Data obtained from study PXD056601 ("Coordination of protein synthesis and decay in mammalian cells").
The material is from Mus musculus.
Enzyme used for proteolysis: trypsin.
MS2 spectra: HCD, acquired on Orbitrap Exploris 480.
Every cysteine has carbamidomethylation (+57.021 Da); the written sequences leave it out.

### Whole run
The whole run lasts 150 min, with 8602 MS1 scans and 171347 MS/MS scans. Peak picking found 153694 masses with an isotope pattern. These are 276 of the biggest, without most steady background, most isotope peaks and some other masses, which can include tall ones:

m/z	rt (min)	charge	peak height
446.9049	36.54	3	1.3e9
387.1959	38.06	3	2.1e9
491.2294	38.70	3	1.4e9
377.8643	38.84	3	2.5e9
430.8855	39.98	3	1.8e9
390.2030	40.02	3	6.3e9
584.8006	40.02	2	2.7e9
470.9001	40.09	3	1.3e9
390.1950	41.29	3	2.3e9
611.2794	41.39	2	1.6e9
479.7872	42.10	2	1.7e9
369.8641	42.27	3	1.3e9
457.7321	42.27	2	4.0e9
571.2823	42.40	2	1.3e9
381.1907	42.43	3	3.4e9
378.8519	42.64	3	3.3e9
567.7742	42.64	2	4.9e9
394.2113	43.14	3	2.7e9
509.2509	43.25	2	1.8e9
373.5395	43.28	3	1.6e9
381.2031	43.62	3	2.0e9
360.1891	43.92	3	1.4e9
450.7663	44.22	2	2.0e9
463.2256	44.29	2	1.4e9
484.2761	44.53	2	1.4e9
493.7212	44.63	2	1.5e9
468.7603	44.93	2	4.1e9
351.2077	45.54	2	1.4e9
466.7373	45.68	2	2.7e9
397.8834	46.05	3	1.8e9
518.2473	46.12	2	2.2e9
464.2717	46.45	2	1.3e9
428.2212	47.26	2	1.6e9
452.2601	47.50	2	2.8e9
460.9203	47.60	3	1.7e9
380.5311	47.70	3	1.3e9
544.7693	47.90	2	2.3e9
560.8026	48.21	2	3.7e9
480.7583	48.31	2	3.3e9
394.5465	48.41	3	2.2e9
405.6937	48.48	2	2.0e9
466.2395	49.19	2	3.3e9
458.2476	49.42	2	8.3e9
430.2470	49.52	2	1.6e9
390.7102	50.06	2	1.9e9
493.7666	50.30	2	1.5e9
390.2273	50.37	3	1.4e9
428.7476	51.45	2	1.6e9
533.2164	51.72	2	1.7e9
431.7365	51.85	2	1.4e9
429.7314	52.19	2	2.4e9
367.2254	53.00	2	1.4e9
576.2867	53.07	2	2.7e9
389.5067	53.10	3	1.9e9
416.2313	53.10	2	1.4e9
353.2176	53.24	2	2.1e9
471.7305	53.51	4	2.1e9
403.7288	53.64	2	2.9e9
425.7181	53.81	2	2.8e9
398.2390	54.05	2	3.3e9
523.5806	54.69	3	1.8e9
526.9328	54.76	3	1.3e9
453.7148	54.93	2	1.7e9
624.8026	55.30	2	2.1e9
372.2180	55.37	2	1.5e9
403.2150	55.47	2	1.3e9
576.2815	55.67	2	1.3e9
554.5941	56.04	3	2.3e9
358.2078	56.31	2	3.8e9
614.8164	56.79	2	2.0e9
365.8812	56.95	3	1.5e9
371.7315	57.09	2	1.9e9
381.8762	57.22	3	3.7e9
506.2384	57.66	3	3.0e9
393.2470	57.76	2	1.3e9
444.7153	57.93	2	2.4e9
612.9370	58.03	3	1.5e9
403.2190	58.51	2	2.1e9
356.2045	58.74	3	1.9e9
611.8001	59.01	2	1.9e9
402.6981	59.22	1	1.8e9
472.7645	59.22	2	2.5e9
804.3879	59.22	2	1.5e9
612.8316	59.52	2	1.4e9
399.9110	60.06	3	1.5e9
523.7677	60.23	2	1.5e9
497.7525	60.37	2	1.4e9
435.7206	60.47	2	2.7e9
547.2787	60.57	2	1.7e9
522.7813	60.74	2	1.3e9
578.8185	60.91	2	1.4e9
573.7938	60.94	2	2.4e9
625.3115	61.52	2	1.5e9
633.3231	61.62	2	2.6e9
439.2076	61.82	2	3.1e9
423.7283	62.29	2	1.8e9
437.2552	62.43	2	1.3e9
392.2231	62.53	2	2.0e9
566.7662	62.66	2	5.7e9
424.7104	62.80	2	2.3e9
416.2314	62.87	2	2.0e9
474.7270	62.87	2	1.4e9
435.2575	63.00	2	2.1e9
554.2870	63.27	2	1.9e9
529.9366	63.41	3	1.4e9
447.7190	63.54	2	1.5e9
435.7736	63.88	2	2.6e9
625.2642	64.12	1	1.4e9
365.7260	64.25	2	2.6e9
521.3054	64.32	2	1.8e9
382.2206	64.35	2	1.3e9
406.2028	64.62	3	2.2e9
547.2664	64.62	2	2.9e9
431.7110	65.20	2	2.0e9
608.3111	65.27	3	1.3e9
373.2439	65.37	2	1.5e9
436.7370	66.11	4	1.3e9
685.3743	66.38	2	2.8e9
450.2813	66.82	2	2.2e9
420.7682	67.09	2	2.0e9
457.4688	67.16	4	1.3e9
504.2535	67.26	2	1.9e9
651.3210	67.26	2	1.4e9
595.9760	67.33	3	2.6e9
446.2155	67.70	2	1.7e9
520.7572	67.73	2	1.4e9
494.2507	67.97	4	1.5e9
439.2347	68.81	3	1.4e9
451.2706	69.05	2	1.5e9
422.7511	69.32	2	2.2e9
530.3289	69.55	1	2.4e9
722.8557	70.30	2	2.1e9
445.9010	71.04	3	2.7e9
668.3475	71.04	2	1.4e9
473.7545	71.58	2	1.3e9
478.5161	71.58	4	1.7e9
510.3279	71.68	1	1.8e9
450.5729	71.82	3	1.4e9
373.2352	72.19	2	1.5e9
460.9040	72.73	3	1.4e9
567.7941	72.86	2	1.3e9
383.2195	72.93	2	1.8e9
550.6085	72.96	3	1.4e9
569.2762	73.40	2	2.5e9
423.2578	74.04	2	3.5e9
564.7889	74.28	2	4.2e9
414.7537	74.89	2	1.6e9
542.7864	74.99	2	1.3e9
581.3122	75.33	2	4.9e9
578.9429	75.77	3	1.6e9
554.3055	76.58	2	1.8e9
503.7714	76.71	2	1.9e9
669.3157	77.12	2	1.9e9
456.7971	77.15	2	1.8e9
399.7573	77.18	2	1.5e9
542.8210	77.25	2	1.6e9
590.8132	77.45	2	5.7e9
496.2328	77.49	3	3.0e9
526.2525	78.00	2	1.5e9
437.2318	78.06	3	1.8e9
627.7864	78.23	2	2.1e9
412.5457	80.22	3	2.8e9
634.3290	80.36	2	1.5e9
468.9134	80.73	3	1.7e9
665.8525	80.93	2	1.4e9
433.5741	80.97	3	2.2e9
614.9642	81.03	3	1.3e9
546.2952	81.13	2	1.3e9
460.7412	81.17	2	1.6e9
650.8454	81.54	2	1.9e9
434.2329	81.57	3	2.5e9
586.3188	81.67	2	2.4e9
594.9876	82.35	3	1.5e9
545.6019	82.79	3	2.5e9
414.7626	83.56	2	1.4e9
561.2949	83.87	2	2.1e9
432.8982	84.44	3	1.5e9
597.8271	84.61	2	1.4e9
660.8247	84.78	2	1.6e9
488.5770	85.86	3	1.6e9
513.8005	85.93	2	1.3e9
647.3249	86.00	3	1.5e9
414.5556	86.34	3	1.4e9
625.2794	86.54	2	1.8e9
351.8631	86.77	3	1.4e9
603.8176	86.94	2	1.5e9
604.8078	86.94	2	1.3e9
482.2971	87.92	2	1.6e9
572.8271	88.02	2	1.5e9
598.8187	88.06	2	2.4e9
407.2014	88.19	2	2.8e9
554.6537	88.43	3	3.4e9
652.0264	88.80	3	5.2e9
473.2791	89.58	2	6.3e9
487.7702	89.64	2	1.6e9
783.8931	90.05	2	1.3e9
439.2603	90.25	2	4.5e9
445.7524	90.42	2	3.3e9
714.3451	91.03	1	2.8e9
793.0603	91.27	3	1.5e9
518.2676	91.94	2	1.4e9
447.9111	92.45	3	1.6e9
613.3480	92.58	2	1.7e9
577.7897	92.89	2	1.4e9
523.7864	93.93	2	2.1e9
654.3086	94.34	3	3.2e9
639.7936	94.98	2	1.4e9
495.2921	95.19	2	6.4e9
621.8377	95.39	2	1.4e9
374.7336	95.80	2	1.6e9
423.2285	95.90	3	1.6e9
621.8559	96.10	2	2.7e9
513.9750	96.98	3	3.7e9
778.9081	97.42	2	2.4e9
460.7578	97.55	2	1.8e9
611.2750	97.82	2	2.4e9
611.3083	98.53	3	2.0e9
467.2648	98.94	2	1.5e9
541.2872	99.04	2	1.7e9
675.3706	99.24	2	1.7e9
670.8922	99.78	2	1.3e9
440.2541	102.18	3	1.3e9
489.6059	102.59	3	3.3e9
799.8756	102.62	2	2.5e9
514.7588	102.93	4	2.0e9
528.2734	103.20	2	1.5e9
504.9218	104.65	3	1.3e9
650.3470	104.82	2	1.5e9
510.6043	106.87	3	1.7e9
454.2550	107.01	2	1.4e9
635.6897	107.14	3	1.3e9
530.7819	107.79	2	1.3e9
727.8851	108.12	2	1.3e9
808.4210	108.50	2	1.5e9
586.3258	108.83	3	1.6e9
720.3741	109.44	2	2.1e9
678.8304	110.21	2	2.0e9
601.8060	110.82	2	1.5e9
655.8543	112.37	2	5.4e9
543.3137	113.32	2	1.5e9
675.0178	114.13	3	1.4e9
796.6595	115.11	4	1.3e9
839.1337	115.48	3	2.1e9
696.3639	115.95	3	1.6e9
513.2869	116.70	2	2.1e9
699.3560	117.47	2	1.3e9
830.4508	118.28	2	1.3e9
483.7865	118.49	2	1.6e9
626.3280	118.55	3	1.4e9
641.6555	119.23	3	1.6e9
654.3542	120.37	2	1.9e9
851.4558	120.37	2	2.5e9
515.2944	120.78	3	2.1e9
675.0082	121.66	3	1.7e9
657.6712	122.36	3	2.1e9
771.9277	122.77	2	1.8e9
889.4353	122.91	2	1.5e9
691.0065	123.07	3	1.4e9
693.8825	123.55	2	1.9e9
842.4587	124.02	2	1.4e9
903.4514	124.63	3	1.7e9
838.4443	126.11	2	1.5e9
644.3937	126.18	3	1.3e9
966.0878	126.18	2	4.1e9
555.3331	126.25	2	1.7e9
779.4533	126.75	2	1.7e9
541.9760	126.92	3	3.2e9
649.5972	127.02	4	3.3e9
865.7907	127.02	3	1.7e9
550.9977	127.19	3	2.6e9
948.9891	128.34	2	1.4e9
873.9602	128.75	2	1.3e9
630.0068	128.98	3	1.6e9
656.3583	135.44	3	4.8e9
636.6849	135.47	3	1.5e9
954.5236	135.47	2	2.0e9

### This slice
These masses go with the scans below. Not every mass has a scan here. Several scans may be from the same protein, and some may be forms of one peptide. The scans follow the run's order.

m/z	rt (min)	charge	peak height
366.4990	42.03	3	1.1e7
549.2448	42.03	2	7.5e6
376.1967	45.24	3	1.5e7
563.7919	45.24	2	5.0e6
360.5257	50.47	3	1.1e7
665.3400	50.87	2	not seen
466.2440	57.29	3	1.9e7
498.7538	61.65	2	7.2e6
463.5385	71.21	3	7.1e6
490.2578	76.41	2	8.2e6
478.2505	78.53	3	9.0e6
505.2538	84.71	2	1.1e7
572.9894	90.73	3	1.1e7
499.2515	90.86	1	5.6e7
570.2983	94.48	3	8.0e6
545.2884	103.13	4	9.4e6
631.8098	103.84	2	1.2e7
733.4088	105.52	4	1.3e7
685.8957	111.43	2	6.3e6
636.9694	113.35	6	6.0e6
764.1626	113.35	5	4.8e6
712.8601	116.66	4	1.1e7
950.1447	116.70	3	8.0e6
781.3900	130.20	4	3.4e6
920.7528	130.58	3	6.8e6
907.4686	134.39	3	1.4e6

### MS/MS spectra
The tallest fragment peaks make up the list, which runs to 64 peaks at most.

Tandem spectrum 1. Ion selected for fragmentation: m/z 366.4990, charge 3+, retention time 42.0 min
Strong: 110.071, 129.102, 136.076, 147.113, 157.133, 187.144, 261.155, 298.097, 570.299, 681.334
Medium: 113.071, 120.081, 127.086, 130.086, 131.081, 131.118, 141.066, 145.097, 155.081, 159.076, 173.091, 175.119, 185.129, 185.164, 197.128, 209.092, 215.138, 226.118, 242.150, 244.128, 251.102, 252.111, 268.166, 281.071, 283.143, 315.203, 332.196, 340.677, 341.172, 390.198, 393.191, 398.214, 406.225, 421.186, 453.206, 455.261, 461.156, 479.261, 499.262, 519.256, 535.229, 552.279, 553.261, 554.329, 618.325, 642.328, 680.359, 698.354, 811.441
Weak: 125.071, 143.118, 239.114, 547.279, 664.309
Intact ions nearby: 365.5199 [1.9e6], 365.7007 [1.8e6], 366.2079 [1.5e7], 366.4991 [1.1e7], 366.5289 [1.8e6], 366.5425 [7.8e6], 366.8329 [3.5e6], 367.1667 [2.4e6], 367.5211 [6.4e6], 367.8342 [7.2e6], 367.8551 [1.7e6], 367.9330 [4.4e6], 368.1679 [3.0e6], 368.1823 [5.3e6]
Proposed peptides:
* GTCHYFANK, probability 99%
From: Collagen alpha-2(IV) chain (Col4a2, P08122)
Fragment ions: 110.07 (imm(H)) | 120.08 (imm(F)) | 129.10 (y1-18) | 130.09 (y1-17) | 131.08 (y2^2) | 136.08 (imm(Y)) | 141.07 (b2-18) | 147.11 (y1) | 159.08 (b2) | 244.13 (y2-17) | 261.16 (y2) | 332.20 (y3) | 390.20 (y6^2) | 479.26 (y4) | 642.33 (y5)
Probable second peptide in the scan: LATLQATHNK (3+), giving 185.13 (b2) | 398.21 (y3) | 499.26 (y4) | 570.30 (y5) | 698.35 (y6) | 811.44 (y7)

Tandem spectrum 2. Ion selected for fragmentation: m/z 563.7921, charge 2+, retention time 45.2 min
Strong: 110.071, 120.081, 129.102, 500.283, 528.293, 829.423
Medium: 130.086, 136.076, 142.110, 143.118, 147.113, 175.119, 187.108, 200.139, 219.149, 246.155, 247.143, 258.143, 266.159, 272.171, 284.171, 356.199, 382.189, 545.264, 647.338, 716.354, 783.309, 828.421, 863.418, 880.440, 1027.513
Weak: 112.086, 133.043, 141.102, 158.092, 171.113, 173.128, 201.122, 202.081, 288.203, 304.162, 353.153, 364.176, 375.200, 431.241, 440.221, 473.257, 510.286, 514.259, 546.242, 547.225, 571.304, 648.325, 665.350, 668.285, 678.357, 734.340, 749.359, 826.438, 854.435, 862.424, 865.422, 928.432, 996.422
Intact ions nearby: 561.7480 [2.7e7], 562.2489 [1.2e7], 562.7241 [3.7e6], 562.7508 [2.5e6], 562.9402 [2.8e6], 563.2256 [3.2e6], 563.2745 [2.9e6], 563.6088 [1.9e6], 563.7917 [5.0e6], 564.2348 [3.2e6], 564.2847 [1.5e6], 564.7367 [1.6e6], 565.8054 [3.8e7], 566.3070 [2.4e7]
Proposed peptides:
* VFSQHPFHK, probability 99%
From: CCAAT/enhancer-binding protein zeta (Cebpz, P53569)
Fragment ions: 110.07 (imm(H)) | 120.08 (imm(F)) | 129.10 (y1-18) | 130.09 (y1-17) | 147.11 (y1) | 219.15 (a2) | 247.14 (b2) | 266.16 (y2-18) | 284.17 (y2) | 382.19 (internal HPF) | 431.24 (y3) | 510.29 (y4-18) | 514.26 (y8^2) | 528.29 (y4) | 648.33 (y5-17) | 665.35 (y5) | 862.42 (y7-18) | 863.42 (y7-17) | 880.44 (y7) | 1027.51 (y8)

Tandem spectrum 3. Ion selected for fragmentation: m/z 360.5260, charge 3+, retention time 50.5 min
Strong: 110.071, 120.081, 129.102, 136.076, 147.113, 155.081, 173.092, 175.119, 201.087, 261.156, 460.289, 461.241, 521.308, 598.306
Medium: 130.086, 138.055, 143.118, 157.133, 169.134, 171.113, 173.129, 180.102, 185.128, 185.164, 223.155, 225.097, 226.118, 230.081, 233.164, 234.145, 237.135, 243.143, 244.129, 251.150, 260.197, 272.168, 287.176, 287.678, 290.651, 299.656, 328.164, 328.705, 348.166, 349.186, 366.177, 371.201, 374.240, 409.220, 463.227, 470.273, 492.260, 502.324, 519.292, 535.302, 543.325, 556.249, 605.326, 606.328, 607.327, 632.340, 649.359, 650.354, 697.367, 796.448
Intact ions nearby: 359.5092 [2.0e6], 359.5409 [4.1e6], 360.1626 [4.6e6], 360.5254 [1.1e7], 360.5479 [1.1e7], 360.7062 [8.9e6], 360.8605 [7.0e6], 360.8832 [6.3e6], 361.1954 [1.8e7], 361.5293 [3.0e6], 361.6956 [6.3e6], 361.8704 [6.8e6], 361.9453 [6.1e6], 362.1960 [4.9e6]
Proposed peptides:
* HLDPFVHSK, probability 99%
From: 1-phosphatidylinositol 3-phosphate 5-kinase (Pikfyve, Q9Z1T6)
Fragment ions: 110.07 (imm(H)) | 120.08 (imm(F)) | 129.10 (y1-18) | 130.09 (y1-17) | 147.11 (y1) | 223.16 (a2) | 234.15 (y2) | 251.15 (b2) | 348.17 (b3-18) | 349.19 (y6-17^2) | 366.18 (b3) | 371.20 (y3) | 463.23 (b4) | 470.27 (y4) | 697.37 (y6-17)

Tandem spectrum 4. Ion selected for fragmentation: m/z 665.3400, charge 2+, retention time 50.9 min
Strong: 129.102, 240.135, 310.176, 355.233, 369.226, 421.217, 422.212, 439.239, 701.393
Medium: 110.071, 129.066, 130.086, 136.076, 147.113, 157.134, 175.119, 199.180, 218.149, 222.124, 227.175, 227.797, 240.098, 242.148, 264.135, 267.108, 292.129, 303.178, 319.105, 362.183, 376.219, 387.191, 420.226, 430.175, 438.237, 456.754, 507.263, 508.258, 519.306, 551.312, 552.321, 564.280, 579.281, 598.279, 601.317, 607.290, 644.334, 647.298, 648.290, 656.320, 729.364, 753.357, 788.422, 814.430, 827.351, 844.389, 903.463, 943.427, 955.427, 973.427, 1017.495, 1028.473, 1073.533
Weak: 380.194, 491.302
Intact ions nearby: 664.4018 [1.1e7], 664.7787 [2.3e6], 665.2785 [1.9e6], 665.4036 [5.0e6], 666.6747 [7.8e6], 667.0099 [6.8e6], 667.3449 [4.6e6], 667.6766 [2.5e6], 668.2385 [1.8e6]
Proposed peptides:
* IAQNDSPTLQSR, probability 85%
* none of these, probability 15%
From: Serine/threonine-protein kinase TAO3 (Taok3, Q8BYC6)
Fragment ions: 157.13 (a2) | 175.12 (y1) | 564.28 (y10-18^2) | 701.39 (y6) | 788.42 (y7) | 1017.50 (y9)

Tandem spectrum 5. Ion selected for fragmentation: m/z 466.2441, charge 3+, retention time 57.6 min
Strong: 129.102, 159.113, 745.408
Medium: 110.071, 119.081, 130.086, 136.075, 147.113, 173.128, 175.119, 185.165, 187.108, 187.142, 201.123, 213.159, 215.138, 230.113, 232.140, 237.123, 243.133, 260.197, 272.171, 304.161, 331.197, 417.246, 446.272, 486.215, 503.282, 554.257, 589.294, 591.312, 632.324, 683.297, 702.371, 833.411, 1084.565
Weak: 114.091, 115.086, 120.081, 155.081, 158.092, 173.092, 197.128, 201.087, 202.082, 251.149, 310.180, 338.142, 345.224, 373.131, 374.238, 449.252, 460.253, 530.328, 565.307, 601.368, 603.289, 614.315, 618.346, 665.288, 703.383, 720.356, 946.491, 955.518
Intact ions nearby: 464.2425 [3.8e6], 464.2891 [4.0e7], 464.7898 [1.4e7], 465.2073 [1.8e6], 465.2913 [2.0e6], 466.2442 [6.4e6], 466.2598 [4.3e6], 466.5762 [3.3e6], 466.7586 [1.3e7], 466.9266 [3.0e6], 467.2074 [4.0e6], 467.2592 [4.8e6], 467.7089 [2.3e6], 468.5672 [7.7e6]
Proposed peptides:
* IAEHLGDSQTLGR, probability 90%
From: 1-phosphatidylinositol 3-phosphate 5-kinase (Pikfyve, Q9Z1T6)
Fragment ions: 110.07 (imm(H)) | 158.09 (y1-17) | 175.12 (y1) | 232.14 (y2) | 345.22 (y3) | 446.27 (y4) | 603.29 (b12-17^2) | 833.41 (y8) | 946.49 (y9)

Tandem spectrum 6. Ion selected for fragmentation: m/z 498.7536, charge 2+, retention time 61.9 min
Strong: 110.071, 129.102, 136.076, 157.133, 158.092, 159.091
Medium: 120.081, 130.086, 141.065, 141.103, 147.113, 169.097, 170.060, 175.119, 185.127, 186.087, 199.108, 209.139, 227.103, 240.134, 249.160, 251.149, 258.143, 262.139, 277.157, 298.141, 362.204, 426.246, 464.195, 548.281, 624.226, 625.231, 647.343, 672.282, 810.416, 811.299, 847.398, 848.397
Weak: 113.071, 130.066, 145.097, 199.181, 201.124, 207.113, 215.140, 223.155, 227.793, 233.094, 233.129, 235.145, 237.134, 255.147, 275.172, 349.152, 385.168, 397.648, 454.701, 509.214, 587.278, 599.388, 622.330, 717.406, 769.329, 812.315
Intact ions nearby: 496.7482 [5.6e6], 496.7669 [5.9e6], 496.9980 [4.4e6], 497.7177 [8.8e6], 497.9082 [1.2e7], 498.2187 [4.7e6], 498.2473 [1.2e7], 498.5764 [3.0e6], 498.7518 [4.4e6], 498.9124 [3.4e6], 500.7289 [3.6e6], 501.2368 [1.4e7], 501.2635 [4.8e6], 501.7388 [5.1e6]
Proposed peptides: unassigned

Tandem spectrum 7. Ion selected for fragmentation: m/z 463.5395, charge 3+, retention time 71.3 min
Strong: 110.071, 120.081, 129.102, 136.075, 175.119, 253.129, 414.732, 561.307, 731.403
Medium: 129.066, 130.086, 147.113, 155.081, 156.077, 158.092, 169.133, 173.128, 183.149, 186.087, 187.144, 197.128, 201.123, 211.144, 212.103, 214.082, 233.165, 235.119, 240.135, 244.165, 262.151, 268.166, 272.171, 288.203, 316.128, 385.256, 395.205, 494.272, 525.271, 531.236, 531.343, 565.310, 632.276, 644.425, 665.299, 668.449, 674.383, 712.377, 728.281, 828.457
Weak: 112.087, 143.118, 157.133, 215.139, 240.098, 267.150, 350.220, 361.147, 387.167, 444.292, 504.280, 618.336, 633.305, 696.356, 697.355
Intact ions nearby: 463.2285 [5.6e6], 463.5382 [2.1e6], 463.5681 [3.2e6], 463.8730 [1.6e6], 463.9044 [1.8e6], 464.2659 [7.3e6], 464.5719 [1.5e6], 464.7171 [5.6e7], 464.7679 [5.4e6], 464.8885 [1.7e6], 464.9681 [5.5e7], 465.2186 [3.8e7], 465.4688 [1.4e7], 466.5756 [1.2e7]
Proposed peptides:
* GAGNCPECGTPLR, probability 90%
From: CDK-activating kinase assembly factor MAT1 (Mnat1, P51949)
Fragment ions: 112.09 (imm(R-17)) | 129.07 (b2) | 158.09 (a3) | 175.12 (y1) | 186.09 (b3) | 288.20 (y2) | 385.26 (y3)

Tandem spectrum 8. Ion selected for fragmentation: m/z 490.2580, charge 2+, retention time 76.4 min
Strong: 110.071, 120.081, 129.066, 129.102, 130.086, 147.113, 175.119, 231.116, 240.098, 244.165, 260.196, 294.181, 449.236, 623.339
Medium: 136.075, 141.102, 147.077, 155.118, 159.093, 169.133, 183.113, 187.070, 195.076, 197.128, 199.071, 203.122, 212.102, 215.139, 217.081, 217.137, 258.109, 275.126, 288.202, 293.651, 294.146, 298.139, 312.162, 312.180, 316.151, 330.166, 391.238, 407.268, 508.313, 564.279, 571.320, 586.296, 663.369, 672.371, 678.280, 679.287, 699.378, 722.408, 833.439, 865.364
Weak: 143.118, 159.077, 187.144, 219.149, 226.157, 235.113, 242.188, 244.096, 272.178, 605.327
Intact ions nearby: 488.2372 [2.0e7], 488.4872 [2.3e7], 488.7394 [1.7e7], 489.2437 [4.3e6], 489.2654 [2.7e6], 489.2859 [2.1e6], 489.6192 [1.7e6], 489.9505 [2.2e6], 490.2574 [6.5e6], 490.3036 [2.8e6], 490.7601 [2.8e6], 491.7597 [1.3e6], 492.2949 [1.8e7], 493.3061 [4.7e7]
Proposed peptides:
* EQVDTLFK, probability 99%
From: CCAAT/enhancer-binding protein zeta (Cebpz, P53569)
Fragment ions: 120.08 (imm(F)) | 129.10 (y1-18) | 130.09 (y1-17) | 147.11 (y1) | 240.10 (b2-18) | 258.11 (b2) | 294.18 (y2) | 298.14 (internal VDT-18) | 316.15 (internal VDT) | 330.17 (internal DTL) | 407.27 (y3) | 508.31 (y4) | 605.33 (y5-18) | 623.34 (y5) | 722.41 (y6) | 833.44 (y7-17)

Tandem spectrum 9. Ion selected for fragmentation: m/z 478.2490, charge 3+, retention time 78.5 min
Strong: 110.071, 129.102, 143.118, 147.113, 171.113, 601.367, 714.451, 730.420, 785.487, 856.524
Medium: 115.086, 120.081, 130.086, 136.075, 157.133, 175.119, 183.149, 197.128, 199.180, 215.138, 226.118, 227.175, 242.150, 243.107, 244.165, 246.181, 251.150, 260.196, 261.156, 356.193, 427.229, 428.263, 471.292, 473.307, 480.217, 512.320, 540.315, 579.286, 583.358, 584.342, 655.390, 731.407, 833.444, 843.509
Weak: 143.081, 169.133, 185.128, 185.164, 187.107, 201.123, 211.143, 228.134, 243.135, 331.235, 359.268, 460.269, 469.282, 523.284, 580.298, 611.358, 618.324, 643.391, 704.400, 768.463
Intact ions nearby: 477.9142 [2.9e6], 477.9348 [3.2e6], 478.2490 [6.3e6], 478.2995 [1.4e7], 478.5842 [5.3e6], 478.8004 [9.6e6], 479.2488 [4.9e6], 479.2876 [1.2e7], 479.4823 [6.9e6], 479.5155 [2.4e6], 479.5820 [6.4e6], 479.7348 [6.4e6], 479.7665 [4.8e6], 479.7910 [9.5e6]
Proposed peptides:
* LENDKEMLEALK, probability 90%
From: Conserved oligomeric Golgi complex subunit 6 (Cog6, Q8R3I3)
Fragment ions: 129.10 (y1-18) | 130.09 (y1-17) | 147.11 (y1) | 215.14 (a2) | 243.14 (b2) | 260.20 (y2) | 331.24 (y3) | 704.40 (y6) | 833.44 (y7)
Probable second peptide in the scan: VAALQNLVK (2+), giving 171.11 (b2) | 242.15 (b3) | 246.18 (y2) | 473.31 (y4) | 601.37 (y5) | 714.45 (y6) | 785.49 (y7) | 856.52 (y8)

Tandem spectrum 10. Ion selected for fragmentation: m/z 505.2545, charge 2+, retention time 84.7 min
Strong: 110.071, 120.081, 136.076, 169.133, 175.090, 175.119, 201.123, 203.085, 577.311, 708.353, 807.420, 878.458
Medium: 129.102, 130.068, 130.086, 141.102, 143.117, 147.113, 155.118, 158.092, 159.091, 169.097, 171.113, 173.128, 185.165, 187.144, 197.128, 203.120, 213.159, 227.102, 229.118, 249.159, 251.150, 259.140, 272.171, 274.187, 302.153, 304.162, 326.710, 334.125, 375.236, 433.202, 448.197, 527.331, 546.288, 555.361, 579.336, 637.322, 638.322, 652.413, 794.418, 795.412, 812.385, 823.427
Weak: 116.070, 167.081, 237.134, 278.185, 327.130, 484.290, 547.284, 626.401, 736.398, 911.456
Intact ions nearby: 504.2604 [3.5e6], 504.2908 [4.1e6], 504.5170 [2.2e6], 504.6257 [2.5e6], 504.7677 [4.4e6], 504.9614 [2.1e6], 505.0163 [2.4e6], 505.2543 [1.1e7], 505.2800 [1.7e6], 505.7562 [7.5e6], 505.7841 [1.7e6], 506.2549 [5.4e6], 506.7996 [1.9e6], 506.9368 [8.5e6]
Proposed peptides:
* MAVMAMVTR, probability 99%
From: 5'-deoxynucleotidase HDDC2 (Hddc2, Q3SXD3)
Fragment ions: 143.12 (internal AV-28) | 158.09 (y1-17) | 171.11 (internal AV) | 173.13 (internal VT-28) | 175.09 (a2) | 175.12 (y1) | 201.12 (internal VT) | 203.09 (b2) | 259.14 (y2-17) | 302.15 (b3) | 334.13 (internal MAM) | 375.24 (y3) | 577.31 (y5) | 708.35 (y6) | 807.42 (y7) | 878.46 (y8)

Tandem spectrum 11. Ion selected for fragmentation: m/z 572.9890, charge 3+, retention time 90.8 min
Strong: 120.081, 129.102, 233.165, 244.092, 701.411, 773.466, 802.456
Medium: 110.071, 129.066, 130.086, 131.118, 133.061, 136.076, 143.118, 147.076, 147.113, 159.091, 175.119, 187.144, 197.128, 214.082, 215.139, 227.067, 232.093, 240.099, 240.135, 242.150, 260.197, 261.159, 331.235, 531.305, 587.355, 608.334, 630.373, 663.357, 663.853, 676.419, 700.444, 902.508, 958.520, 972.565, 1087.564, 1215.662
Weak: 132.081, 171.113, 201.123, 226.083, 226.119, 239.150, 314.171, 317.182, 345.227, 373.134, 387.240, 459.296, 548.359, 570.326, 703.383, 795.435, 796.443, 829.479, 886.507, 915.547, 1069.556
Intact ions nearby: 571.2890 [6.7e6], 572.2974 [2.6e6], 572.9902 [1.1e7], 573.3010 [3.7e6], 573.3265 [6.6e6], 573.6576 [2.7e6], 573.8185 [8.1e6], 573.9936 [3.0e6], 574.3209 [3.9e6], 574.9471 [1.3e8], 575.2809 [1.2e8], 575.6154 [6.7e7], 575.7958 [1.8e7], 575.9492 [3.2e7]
Proposed peptides:
* LFIQKEEELQQALK, probability 99%
From: CDK-activating kinase assembly factor MAT1 (Mnat1, P51949)
Fragment ions: 120.08 (imm(F)) | 129.10 (y1-18) | 130.09 (y1-17) | 147.11 (y1) | 233.17 (a2) | 260.20 (y2) | 261.16 (b2) | 331.24 (y3) | 459.30 (y4) | 570.33 (y5-17) | 587.36 (y5) | 608.33 (y10^2) | 663.36 (y11-18^2) | 663.85 (y11-17^2) | 700.44 (y6) | 829.48 (y7) | 958.52 (y8) | 1069.56 (y9-18) | 1087.56 (y9) | 1215.66 (y10)
Probable second peptide in the scan: SSGLTAVWVAR (2+), giving 175.12 (y1) | 232.09 (b3) | 345.23 (y3) | 531.31 (y4) | 630.37 (y5) | 701.41 (y6) | 802.46 (y7) | 915.55 (y8) | 972.57 (y9)

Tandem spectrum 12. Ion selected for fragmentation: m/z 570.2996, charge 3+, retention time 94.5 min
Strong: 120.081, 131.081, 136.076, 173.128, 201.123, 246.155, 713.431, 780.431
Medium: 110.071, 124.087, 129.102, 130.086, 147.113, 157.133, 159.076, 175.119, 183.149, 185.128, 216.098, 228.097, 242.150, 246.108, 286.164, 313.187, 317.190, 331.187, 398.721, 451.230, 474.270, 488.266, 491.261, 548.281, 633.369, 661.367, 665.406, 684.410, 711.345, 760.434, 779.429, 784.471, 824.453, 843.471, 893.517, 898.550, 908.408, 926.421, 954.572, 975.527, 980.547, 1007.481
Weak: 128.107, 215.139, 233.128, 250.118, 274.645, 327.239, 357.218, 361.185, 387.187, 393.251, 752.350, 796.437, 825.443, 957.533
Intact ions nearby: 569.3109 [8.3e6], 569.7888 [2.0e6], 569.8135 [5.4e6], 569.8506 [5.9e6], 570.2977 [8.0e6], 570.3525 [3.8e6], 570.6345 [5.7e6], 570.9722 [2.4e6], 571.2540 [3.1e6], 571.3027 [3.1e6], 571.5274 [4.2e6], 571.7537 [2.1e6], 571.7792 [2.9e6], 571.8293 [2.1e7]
Proposed peptides:
* DILASHDSSVIPLDAR, probability 99%
From: a variant or close relative of Conserved oligomeric Golgi complex subunit 6 (Cog6, Q8R3I3)
Fragment ions: 110.07 (imm(H)) | 175.12 (y1) | 201.12 (a2) | 246.16 (y2) | 286.16 (y5^2) | 361.19 (y3) | 474.27 (y4) | 684.41 (y6) | 752.35 (b7) | 908.41 (b9-18) | 926.42 (b9) | 957.53 (y9) | 1007.48 (b10-18)
Probable second peptide in the scan: ALGLAPGVLATR (2+), giving 185.13 (b2) | 242.15 (b3) | 713.43 (y7) | 784.47 (y8) | 954.57 (y10)

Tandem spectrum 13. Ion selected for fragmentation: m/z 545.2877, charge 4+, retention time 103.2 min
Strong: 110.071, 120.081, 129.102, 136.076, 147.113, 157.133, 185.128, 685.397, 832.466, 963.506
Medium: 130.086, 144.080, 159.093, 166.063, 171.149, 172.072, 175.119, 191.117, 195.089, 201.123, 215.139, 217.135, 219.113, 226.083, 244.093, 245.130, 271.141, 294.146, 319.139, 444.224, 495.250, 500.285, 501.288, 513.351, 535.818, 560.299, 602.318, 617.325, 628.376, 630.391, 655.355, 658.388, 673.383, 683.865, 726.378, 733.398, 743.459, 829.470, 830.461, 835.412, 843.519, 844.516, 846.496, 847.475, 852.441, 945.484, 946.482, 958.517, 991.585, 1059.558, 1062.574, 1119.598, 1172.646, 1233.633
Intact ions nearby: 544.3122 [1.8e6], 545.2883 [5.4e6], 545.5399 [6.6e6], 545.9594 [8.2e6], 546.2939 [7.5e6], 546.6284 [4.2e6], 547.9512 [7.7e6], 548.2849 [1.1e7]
Proposed peptides:
* ENIQEVVGHITEGVCRPLK, probability 99%
From: Conserved oligomeric Golgi complex subunit 6 (Cog6, Q8R3I3)
Fragment ions: 110.07 (imm(H)) | 129.10 (y1-18) | 130.09 (y1-17) | 147.11 (y1) | 226.08 (b2-18) | 244.09 (b2) | 513.35 (y4) | 560.30 (b10^2) | 655.36 (y11^2) | 673.38 (y5) | 683.87 (y12^2) | 733.40 (y13^2) | 829.47 (y7) | 958.52 (y8) | 1059.56 (y9) | 1172.65 (y10)

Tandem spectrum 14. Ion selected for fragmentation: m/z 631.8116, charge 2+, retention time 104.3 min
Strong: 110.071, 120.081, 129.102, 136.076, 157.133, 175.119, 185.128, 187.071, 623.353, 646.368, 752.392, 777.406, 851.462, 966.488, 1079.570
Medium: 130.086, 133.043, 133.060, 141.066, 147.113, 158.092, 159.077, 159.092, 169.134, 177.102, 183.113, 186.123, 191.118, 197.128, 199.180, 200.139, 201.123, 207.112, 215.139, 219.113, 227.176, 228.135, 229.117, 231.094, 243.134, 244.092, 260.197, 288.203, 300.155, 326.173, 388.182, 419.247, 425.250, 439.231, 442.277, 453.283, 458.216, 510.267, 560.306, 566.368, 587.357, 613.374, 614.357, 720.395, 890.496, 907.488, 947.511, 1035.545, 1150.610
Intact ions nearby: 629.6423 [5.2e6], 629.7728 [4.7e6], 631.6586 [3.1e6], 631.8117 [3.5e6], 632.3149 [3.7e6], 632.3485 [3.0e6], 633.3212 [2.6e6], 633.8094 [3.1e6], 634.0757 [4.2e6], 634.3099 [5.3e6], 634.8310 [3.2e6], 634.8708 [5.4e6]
Proposed peptides:
* GEEGIMGFPGIR, probability 99%
From: Collagen alpha-2(IV) chain (Col4a2, P08122)
Fragment ions: 120.08 (imm(F)) | 158.09 (y1-17) | 159.08 (a2) | 175.12 (y1) | 187.07 (b2) | 288.20 (y2) | 300.16 (internal EGI) | 425.25 (y4-17) | 442.28 (y4) | 646.37 (y6) | 777.41 (y7) | 890.50 (y8) | 947.51 (y9)
Probable second peptide in the scan: LALDVEIATYR (2+), giving 185.13 (b2) | 439.23 (y3) | 510.27 (y4) | 623.35 (y5) | 752.39 (y6) | 851.46 (y7) | 966.49 (y8) | 1079.57 (y9) | 1150.61 (y10)

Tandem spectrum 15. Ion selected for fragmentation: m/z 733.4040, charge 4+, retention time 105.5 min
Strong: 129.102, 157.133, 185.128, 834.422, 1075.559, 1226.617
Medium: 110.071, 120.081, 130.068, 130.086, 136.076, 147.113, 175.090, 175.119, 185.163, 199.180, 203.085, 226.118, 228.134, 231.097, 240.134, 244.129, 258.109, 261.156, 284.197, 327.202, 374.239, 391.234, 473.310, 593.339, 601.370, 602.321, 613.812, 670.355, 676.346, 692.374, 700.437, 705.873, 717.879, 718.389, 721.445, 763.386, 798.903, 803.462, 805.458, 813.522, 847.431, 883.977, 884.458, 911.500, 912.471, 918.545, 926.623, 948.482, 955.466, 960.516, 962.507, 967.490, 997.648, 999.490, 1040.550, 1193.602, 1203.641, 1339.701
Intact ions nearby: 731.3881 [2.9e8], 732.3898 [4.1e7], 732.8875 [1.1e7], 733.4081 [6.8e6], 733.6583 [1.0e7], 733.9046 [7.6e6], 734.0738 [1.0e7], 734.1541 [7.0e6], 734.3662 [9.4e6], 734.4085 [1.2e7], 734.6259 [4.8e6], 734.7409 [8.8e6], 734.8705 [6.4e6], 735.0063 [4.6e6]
Proposed peptides:
* ALVAAHELLCDKPEEEKALLVQVINK, probability 99%
From: CCAAT/enhancer-binding protein zeta (Cebpz, P53569)
Fragment ions: 110.07 (imm(H)) | 129.10 (y1-18) | 130.09 (y1-17) | 147.11 (y1) | 157.13 (a2) | 185.13 (b2) | 244.13 (y2-17) | 261.16 (y2) | 284.20 (b3) | 327.20 (internal VQV) | 374.24 (y3) | 473.31 (y4) | 601.37 (y5) | 692.37 (b7) | 700.44 (y6) | 805.46 (b8) | 813.52 (y7) | 918.55 (b9) | 967.49 (b17^2) | 997.65 (y9) | 1193.60 (b11)
Probable second peptide in the scan: MMKDLEALMLDR (2+), giving 175.12 (y1) | 718.39 (y6) | 847.43 (y7) | 960.52 (y8) | 1203.64 (y10)

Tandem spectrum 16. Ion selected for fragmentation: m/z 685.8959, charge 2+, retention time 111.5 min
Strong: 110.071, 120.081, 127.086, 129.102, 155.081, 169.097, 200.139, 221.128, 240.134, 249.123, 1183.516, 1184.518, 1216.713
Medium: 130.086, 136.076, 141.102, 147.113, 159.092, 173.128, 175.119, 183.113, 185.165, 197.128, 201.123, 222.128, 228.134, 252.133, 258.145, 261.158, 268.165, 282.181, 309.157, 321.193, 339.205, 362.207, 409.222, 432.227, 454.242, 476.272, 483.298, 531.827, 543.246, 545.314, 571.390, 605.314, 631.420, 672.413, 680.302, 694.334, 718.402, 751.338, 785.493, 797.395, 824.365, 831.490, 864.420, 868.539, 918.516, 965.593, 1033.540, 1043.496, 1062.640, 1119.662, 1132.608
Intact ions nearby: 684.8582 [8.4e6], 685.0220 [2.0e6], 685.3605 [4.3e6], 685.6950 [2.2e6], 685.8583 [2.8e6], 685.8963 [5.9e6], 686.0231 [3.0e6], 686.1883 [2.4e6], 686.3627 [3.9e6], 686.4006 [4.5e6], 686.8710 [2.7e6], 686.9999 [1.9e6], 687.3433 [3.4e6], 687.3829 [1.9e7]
Proposed peptides:
* GPPGPPPLILPGMK, probability 99%
From: Collagen alpha-2(IV) chain (Col4a2, P08122)
Fragment ions: 127.09 (a2) | 129.10 (y1-18) | 130.09 (y1-17) | 147.11 (y1) | 155.08 (b2) | 252.13 (b3) | 268.17 (internal LPG) | 309.16 (b4) | 432.23 (y4) | 483.30 (y9^2) | 531.83 (y10^2) | 545.31 (y5) | 631.42 (internal PPPLIL) | 868.54 (y8) | 965.59 (y9) | 1062.64 (y10) | 1119.66 (y11) | 1216.71 (y12)

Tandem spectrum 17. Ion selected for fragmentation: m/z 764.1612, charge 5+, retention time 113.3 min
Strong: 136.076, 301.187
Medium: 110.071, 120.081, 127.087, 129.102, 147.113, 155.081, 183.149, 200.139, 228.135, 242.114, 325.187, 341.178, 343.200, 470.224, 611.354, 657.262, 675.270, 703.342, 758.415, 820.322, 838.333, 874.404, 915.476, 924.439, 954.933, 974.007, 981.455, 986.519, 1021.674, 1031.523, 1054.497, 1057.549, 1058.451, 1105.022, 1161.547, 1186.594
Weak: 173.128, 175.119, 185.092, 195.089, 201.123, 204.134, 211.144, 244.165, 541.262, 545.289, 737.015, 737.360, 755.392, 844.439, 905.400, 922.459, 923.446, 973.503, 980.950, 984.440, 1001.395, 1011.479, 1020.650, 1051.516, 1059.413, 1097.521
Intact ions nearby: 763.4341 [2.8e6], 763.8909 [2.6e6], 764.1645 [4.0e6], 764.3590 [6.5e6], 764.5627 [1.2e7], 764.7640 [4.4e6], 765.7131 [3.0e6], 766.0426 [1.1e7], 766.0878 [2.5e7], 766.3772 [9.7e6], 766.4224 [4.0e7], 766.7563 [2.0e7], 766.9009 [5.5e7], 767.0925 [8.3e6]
Proposed peptides:
* GHETYSYYGPLNLLTFNVGYHNEHHDFPNVPGK, probability 90%
From: Sphingolipid delta(4)-desaturase DES1 (Degs1, O09005)
Fragment ions: 110.07 (imm(H)) | 120.08 (imm(F)) | 127.09 (internal GP-28) | 129.10 (y1-18) | 136.08 (imm(Y)) | 147.11 (y1) | 155.08 (internal GP) | 183.15 (internal PL-28) | 195.09 (b2) | 200.14 (internal LN-28) | 204.13 (y2) | 211.14 (internal PL) | 228.14 (internal LN) | 301.19 (y3) | 325.19 (internal PLN) | 611.35 (y6) | 657.26 (b6-18) | 675.27 (b6) | 703.34 (y18^3) | 737.02 (y19^3) | 758.42 (y7) | 820.32 (b7-18) | 838.33 (b7) | 874.40 (y15^2) | 980.95 (y17^2) | 981.46 (y17^2+i) | 1001.40 (b8) | 1054.50 (y18^2) | 1105.02 (y19^2) | 1161.55 (y20^2)

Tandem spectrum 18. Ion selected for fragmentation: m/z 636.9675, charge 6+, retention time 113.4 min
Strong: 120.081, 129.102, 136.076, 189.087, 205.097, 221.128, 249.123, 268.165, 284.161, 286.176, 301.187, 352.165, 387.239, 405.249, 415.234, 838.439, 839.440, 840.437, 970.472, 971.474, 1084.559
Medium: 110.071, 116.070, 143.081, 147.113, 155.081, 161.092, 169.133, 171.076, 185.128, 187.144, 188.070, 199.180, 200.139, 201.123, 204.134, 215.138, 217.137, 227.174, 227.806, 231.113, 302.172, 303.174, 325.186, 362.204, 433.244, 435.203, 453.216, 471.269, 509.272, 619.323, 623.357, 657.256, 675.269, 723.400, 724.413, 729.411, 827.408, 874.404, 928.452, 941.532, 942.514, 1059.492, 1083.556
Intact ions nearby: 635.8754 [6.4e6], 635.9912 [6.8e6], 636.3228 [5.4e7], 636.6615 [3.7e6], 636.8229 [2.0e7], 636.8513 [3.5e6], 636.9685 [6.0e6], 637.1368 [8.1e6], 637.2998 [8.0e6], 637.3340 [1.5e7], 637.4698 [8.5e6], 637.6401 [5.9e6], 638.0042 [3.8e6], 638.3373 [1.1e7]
Same neutral mass as scan 17, in a different charge state and at about the same time. The peaks in common include scan 17's b6, y1, y2, y3 and y15^2.
Proposed peptides:
* GHETYSYYGPLNLLTFNVGYHNEHHDFPNVPGK, probability 60%
* none of these, probability 40%
From: Sphingolipid delta(4)-desaturase DES1 (Degs1, O09005), if the peptide is right
Fragment ions: 110.07 (imm(H)) | 120.08 (imm(F)) | 129.10 (y1-18) | 136.08 (imm(Y)) | 147.11 (y1) | 204.13 (y2) | 284.16 (y3-17) | 301.19 (y3) | 657.26 (b6-18) | 675.27 (b6) | 874.40 (y15^2)
Probable second peptide in the scan: STLMDTLFNTK (2+), giving 189.09 (b2) | 302.17 (b3) | 362.20 (y3) | 509.27 (y4) | 723.40 (y6)

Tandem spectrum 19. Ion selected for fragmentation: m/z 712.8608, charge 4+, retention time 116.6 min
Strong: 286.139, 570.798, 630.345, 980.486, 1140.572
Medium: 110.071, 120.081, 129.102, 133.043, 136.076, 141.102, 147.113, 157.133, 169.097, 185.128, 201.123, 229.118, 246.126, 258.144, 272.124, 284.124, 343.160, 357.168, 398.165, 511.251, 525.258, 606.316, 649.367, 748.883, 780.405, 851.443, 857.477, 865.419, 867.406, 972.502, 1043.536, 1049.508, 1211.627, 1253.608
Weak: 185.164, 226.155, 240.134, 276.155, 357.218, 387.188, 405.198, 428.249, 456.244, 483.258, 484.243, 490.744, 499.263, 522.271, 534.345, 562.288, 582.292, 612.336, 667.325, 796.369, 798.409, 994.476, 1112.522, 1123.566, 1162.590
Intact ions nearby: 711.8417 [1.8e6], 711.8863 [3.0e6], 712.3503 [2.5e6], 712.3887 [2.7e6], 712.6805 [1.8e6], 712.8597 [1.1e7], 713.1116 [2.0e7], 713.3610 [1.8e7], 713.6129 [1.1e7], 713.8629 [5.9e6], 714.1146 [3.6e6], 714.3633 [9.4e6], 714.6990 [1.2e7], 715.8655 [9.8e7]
Proposed peptides:
* LALVHDMAECIVGDIAPADNIPKEEK, probability 99%
From: 5'-deoxynucleotidase HDDC2 (Hddc2, Q3SXD3)
Fragment ions: 110.07 (imm(H)) | 129.10 (y1-18) | 133.04 (imm(C(cam))) | 141.10 (internal AP-28) | 147.11 (y1) | 157.13 (a2) | 169.10 (internal AP) | 185.13 (b2) | 201.12 (internal DI-28) | 226.16 (internal PK) | 229.12 (internal DI) | 240.13 (internal APA) | 258.14 (y2-18) | 272.12 (internal VGD) | 276.16 (y2) | 284.12 (internal PAD) | 286.14 (internal GDI) | 343.16 (internal DNI) | 387.19 (y3-18) | 398.17 (internal PADN) | 405.20 (y3) | 484.24 (internal PKEE) | 490.74 (b9^2) | 511.25 (internal PADNI) | 522.27 (y9^2) | 534.35 (b5) | 562.29 (y10-17^2) | 570.80 (y10^2) | 606.32 (y11^2) | 612.34 (y5-18) | 630.35 (y5) | 649.37 (b6) | 748.88 (y14^2) | 780.41 (b7) | 798.41 (y15^2) | 851.44 (b8) | 857.48 (y7) | 972.50 (y8) | 980.49 (b9) | 1043.54 (y9) | 1123.57 (y10-17) | 1211.63 (y11) | 1253.61 (b11)

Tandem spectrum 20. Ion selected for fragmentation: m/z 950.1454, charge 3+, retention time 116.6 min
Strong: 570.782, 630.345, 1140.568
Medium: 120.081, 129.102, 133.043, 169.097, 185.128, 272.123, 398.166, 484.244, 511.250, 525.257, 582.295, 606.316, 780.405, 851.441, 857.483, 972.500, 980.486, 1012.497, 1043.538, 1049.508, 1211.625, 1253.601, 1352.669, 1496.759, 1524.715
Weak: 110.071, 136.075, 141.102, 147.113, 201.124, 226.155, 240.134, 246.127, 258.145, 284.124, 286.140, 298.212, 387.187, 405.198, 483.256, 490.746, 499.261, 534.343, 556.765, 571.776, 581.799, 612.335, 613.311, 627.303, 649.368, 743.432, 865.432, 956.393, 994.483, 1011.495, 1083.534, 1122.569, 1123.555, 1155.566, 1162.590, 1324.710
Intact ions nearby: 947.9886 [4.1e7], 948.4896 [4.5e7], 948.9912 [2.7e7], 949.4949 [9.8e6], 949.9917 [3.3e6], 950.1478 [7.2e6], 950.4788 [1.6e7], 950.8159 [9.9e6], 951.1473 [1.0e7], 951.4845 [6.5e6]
The same neutral mass as scan 19, in a different charge state and at about the same time. Recurring here: that scan's b11, y1, y3, y5, y8, y9, y11 and y11^2.
Proposed peptides:
* LALVHDMAECIVGDIAPADNIPKEEK, probability 99%
From: 5'-deoxynucleotidase HDDC2 (Hddc2, Q3SXD3)
Fragment ions: 110.07 (imm(H)) | 129.10 (y1-18) | 133.04 (imm(C(cam))) | 141.10 (internal AP-28) | 147.11 (y1) | 169.10 (internal AP) | 185.13 (b2) | 226.16 (internal PK) | 240.13 (internal APA) | 258.15 (y2-18) | 272.12 (internal VGD) | 284.12 (internal PAD) | 286.14 (internal GDI) | 298.21 (b3) | 387.19 (y3-18) | 398.17 (internal PADN) | 405.20 (y3) | 484.24 (internal PKEE) | 490.75 (b9^2) | 511.25 (internal PADNI) | 534.34 (b5) | 606.32 (y11^2) | 612.34 (y5-18) | 627.30 (b11^2) | 630.35 (y5) | 649.37 (b6) | 743.43 (y6) | 780.41 (b7) | 851.44 (b8) | 972.50 (y8) | 980.49 (b9) | 1043.54 (y9) | 1122.57 (y10-18) | 1123.56 (y10-17) | 1211.63 (y11) | 1253.60 (b11) | 1324.71 (y12) | 1352.67 (b12) | 1496.76 (y14) | 1524.72 (b14)

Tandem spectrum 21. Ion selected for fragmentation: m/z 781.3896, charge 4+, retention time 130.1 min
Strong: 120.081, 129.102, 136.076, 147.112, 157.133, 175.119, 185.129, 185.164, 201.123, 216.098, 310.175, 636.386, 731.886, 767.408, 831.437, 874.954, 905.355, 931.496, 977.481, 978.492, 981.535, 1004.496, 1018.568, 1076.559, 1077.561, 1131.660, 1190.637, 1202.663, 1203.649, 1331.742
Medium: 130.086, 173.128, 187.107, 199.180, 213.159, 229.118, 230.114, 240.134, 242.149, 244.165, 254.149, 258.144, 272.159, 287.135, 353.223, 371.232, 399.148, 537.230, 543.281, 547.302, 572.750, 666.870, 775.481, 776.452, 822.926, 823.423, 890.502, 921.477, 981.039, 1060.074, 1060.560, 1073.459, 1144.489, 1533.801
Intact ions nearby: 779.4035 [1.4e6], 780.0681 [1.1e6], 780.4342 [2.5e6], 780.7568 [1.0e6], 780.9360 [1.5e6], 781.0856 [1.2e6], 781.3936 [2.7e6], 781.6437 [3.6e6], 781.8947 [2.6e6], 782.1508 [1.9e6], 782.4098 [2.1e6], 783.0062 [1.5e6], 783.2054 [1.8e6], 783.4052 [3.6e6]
Proposed peptides:
* ALTQESCDVSAVLSQAMEALQDRPVLYK, probability 99%
From: Conserved oligomeric Golgi complex subunit 6 (Cog6, Q8R3I3)
Fragment ions: 129.10 (y1-18) | 130.09 (y1-17) | 136.08 (imm(Y)) | 147.11 (y1) | 157.13 (a2) | 173.13 (internal LS-28) | 185.13 (b2) | 185.16 (internal VL-28) | 187.11 (internal VS) | 201.12 (internal LS) | 213.16 (internal VL) | 216.10 (internal SQ) | 230.11 (internal TQ) | 240.13 (internal VSA-18) | 242.15 (internal LQ) | 258.14 (internal VSA) | 287.14 (internal SQA) | 310.18 (y2) | 543.28 (b5) | 731.89 (y12^2) | 767.41 (y13^2) | 775.48 (y6) | 822.93 (y14-17^2) | 823.42 (y14-17^2+i) | 831.44 (y14^2) | 874.95 (y15^2) | 890.50 (y7) | 905.36 (b8) | 931.50 (y16^2) | 981.04 (y17^2) | 981.54 (y17^2+i) | 1018.57 (y8) | 1060.07 (y19^2) | 1073.46 (b10-18) | 1131.66 (y9) | 1144.49 (b11-18) | 1331.74 (y11) | 1533.80 (y13)

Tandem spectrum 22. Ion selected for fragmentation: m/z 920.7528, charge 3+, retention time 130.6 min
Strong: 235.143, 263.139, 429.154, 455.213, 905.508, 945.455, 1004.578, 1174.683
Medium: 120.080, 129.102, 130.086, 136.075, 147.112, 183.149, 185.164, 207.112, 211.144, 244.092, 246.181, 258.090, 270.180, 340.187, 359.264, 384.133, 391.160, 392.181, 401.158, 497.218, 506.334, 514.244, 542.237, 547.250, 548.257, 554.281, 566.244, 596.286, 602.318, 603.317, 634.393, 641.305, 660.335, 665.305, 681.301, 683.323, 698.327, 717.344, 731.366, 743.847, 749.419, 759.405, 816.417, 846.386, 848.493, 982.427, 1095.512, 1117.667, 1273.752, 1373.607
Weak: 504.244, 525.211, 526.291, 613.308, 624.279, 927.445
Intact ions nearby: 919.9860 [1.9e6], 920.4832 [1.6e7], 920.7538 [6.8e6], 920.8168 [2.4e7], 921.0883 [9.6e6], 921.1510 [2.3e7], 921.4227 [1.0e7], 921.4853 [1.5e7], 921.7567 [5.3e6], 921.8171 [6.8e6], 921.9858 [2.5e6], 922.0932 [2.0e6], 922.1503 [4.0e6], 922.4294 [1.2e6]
Proposed peptides:
* SFNDSSLFVSAEEFGHLLDENMGSK, probability 60%
* GEGNSRFTYSRVVDGCTSHTGTWGK picked at isotope +1, probability 5%
* none of these, probability 35%
From: CCAAT/enhancer-binding protein zeta (Cebpz, P53569), if the peptide is right
Fragment ions under the best match: 120.08 (imm(F)) | 129.10 (y1-18) | 130.09 (y1-17) | 147.11 (y1) | 207.11 (a2) | 665.31 (y6)

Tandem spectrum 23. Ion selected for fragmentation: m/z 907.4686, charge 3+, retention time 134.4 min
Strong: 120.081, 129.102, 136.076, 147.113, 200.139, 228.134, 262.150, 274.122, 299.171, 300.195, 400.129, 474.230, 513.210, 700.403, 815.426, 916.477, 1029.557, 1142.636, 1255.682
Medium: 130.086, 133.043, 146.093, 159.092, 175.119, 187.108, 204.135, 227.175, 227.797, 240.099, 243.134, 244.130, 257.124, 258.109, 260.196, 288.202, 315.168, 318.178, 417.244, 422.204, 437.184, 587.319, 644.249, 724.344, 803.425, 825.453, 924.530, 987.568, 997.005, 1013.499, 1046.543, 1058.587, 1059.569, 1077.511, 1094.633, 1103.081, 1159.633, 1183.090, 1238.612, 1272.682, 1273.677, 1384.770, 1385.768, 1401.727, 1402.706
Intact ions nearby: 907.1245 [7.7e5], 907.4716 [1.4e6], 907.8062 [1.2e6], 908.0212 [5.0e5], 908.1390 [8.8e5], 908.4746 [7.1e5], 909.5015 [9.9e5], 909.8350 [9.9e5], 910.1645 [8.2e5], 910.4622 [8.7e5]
Proposed peptides:
* QQCLMALDTFKELLITDLLPDSR, probability 99%
From: CCAAT/enhancer-binding protein zeta (Cebpz, P53569)
Fragment ions: 120.08 (imm(F)) | 133.04 (imm(C(cam))) | 175.12 (y1) | 240.10 (b2-17) | 257.12 (b2) | 262.15 (y2) | 400.13 (b3-17) | 474.23 (y4) | 513.21 (b4-17) | 587.32 (y5) | 644.25 (b5-17) | 700.40 (y6) | 724.34 (b12-18^2) | 815.43 (y7) | 916.48 (y8) | 1029.56 (y9) | 1142.64 (y10) | 1384.77 (y12) | 1385.77 (y12+i)
Probable second peptide in the scan: SVLLELTAALTEGVVNGK (2+), giving 147.11 (y1) | 187.11 (b2) | 204.14 (y2) | 318.18 (y3) | 417.24 (y4) | 803.43 (y8) | 1058.59 (y11) | 1159.63 (y12)

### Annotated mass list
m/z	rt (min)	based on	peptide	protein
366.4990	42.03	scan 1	GTCHYFANK	Col4a2
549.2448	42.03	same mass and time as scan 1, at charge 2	GTCHYFANK	Col4a2
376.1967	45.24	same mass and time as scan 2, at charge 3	VFSQHPFHK	Cebpz
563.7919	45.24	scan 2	VFSQHPFHK	Cebpz
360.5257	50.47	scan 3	HLDPFVHSK	Pikfyve
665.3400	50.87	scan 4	IAQNDSPTLQSR	Taok3
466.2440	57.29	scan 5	IAEHLGDSQTLGR	Pikfyve
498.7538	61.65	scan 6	unknown	-
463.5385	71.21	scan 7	GAGNCPECGTPLR	Mnat1
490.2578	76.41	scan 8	EQVDTLFK	Cebpz
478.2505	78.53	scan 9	LENDKEMLEALK	Cog6
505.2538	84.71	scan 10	MAVMAMVTR	Hddc2
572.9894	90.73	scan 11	LFIQKEEELQQALK	Mnat1
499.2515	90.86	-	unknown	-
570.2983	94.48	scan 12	DILASHDSSVIPLDAR	a variant or close relative of Cog6
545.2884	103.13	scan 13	ENIQEVVGHITEGVCRPLK	Cog6
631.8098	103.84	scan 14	GEEGIMGFPGIR	Col4a2
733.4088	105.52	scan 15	ALVAAHELLCDKPEEEKALLVQVINK	Cebpz
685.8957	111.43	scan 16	GPPGPPPLILPGMK	Col4a2
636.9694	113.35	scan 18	GHETYSYYGPLNLLTFNVGYHNEHHDFPNVPGK (uncertain)	Degs1, if the peptide is right
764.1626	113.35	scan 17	GHETYSYYGPLNLLTFNVGYHNEHHDFPNVPGK	Degs1
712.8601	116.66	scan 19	LALVHDMAECIVGDIAPADNIPKEEK	Hddc2
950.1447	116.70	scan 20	LALVHDMAECIVGDIAPADNIPKEEK	Hddc2
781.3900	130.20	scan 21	ALTQESCDVSAVLSQAMEALQDRPVLYK	Cog6
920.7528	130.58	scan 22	SFNDSSLFVSAEEFGHLLDENMGSK (uncertain)	Cebpz, if the peptide is right
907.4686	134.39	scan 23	QQCLMALDTFKELLITDLLPDSR	Cebpz

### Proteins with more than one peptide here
- Scans 1, 14 and 16: 3 peptides of Collagen alpha-2(IV) chain (Col4a2, P08122). These scans cover residues 291-302, 969-982 and 1658-1666 of its 1707 residues.
- Scans 2, 8, 15 and 23: 4 peptides of CCAAT/enhancer-binding protein zeta (Cebpz, P53569). These scans cover residues 280-302, 306-314, 365-390 and 506-513 of its 1052 residues. Scan 22 may belong here too.
- Scans 3 and 5: 2 peptides of 1-phosphatidylinositol 3-phosphate 5-kinase (Pikfyve, Q9Z1T6). These scans cover residues 1137-1149 and 1165-1173 of its 2097 residues.
- Scans 7 and 11: 2 peptides of CDK-activating kinase assembly factor MAT1 (Mnat1, P51949). These scans cover residues 42-54 and 163-176 of its 309 residues.
- Scans 9, 12, 13 and 21: 4 peptides of Conserved oligomeric Golgi complex subunit 6 (Cog6, Q8R3I3) or of its close relatives.
- Scans 10, 19 and 20: 2 peptides of 5'-deoxynucleotidase HDDC2 (Hddc2, Q3SXD3). These scans cover residues 48-56 and 68-93 of its 199 residues.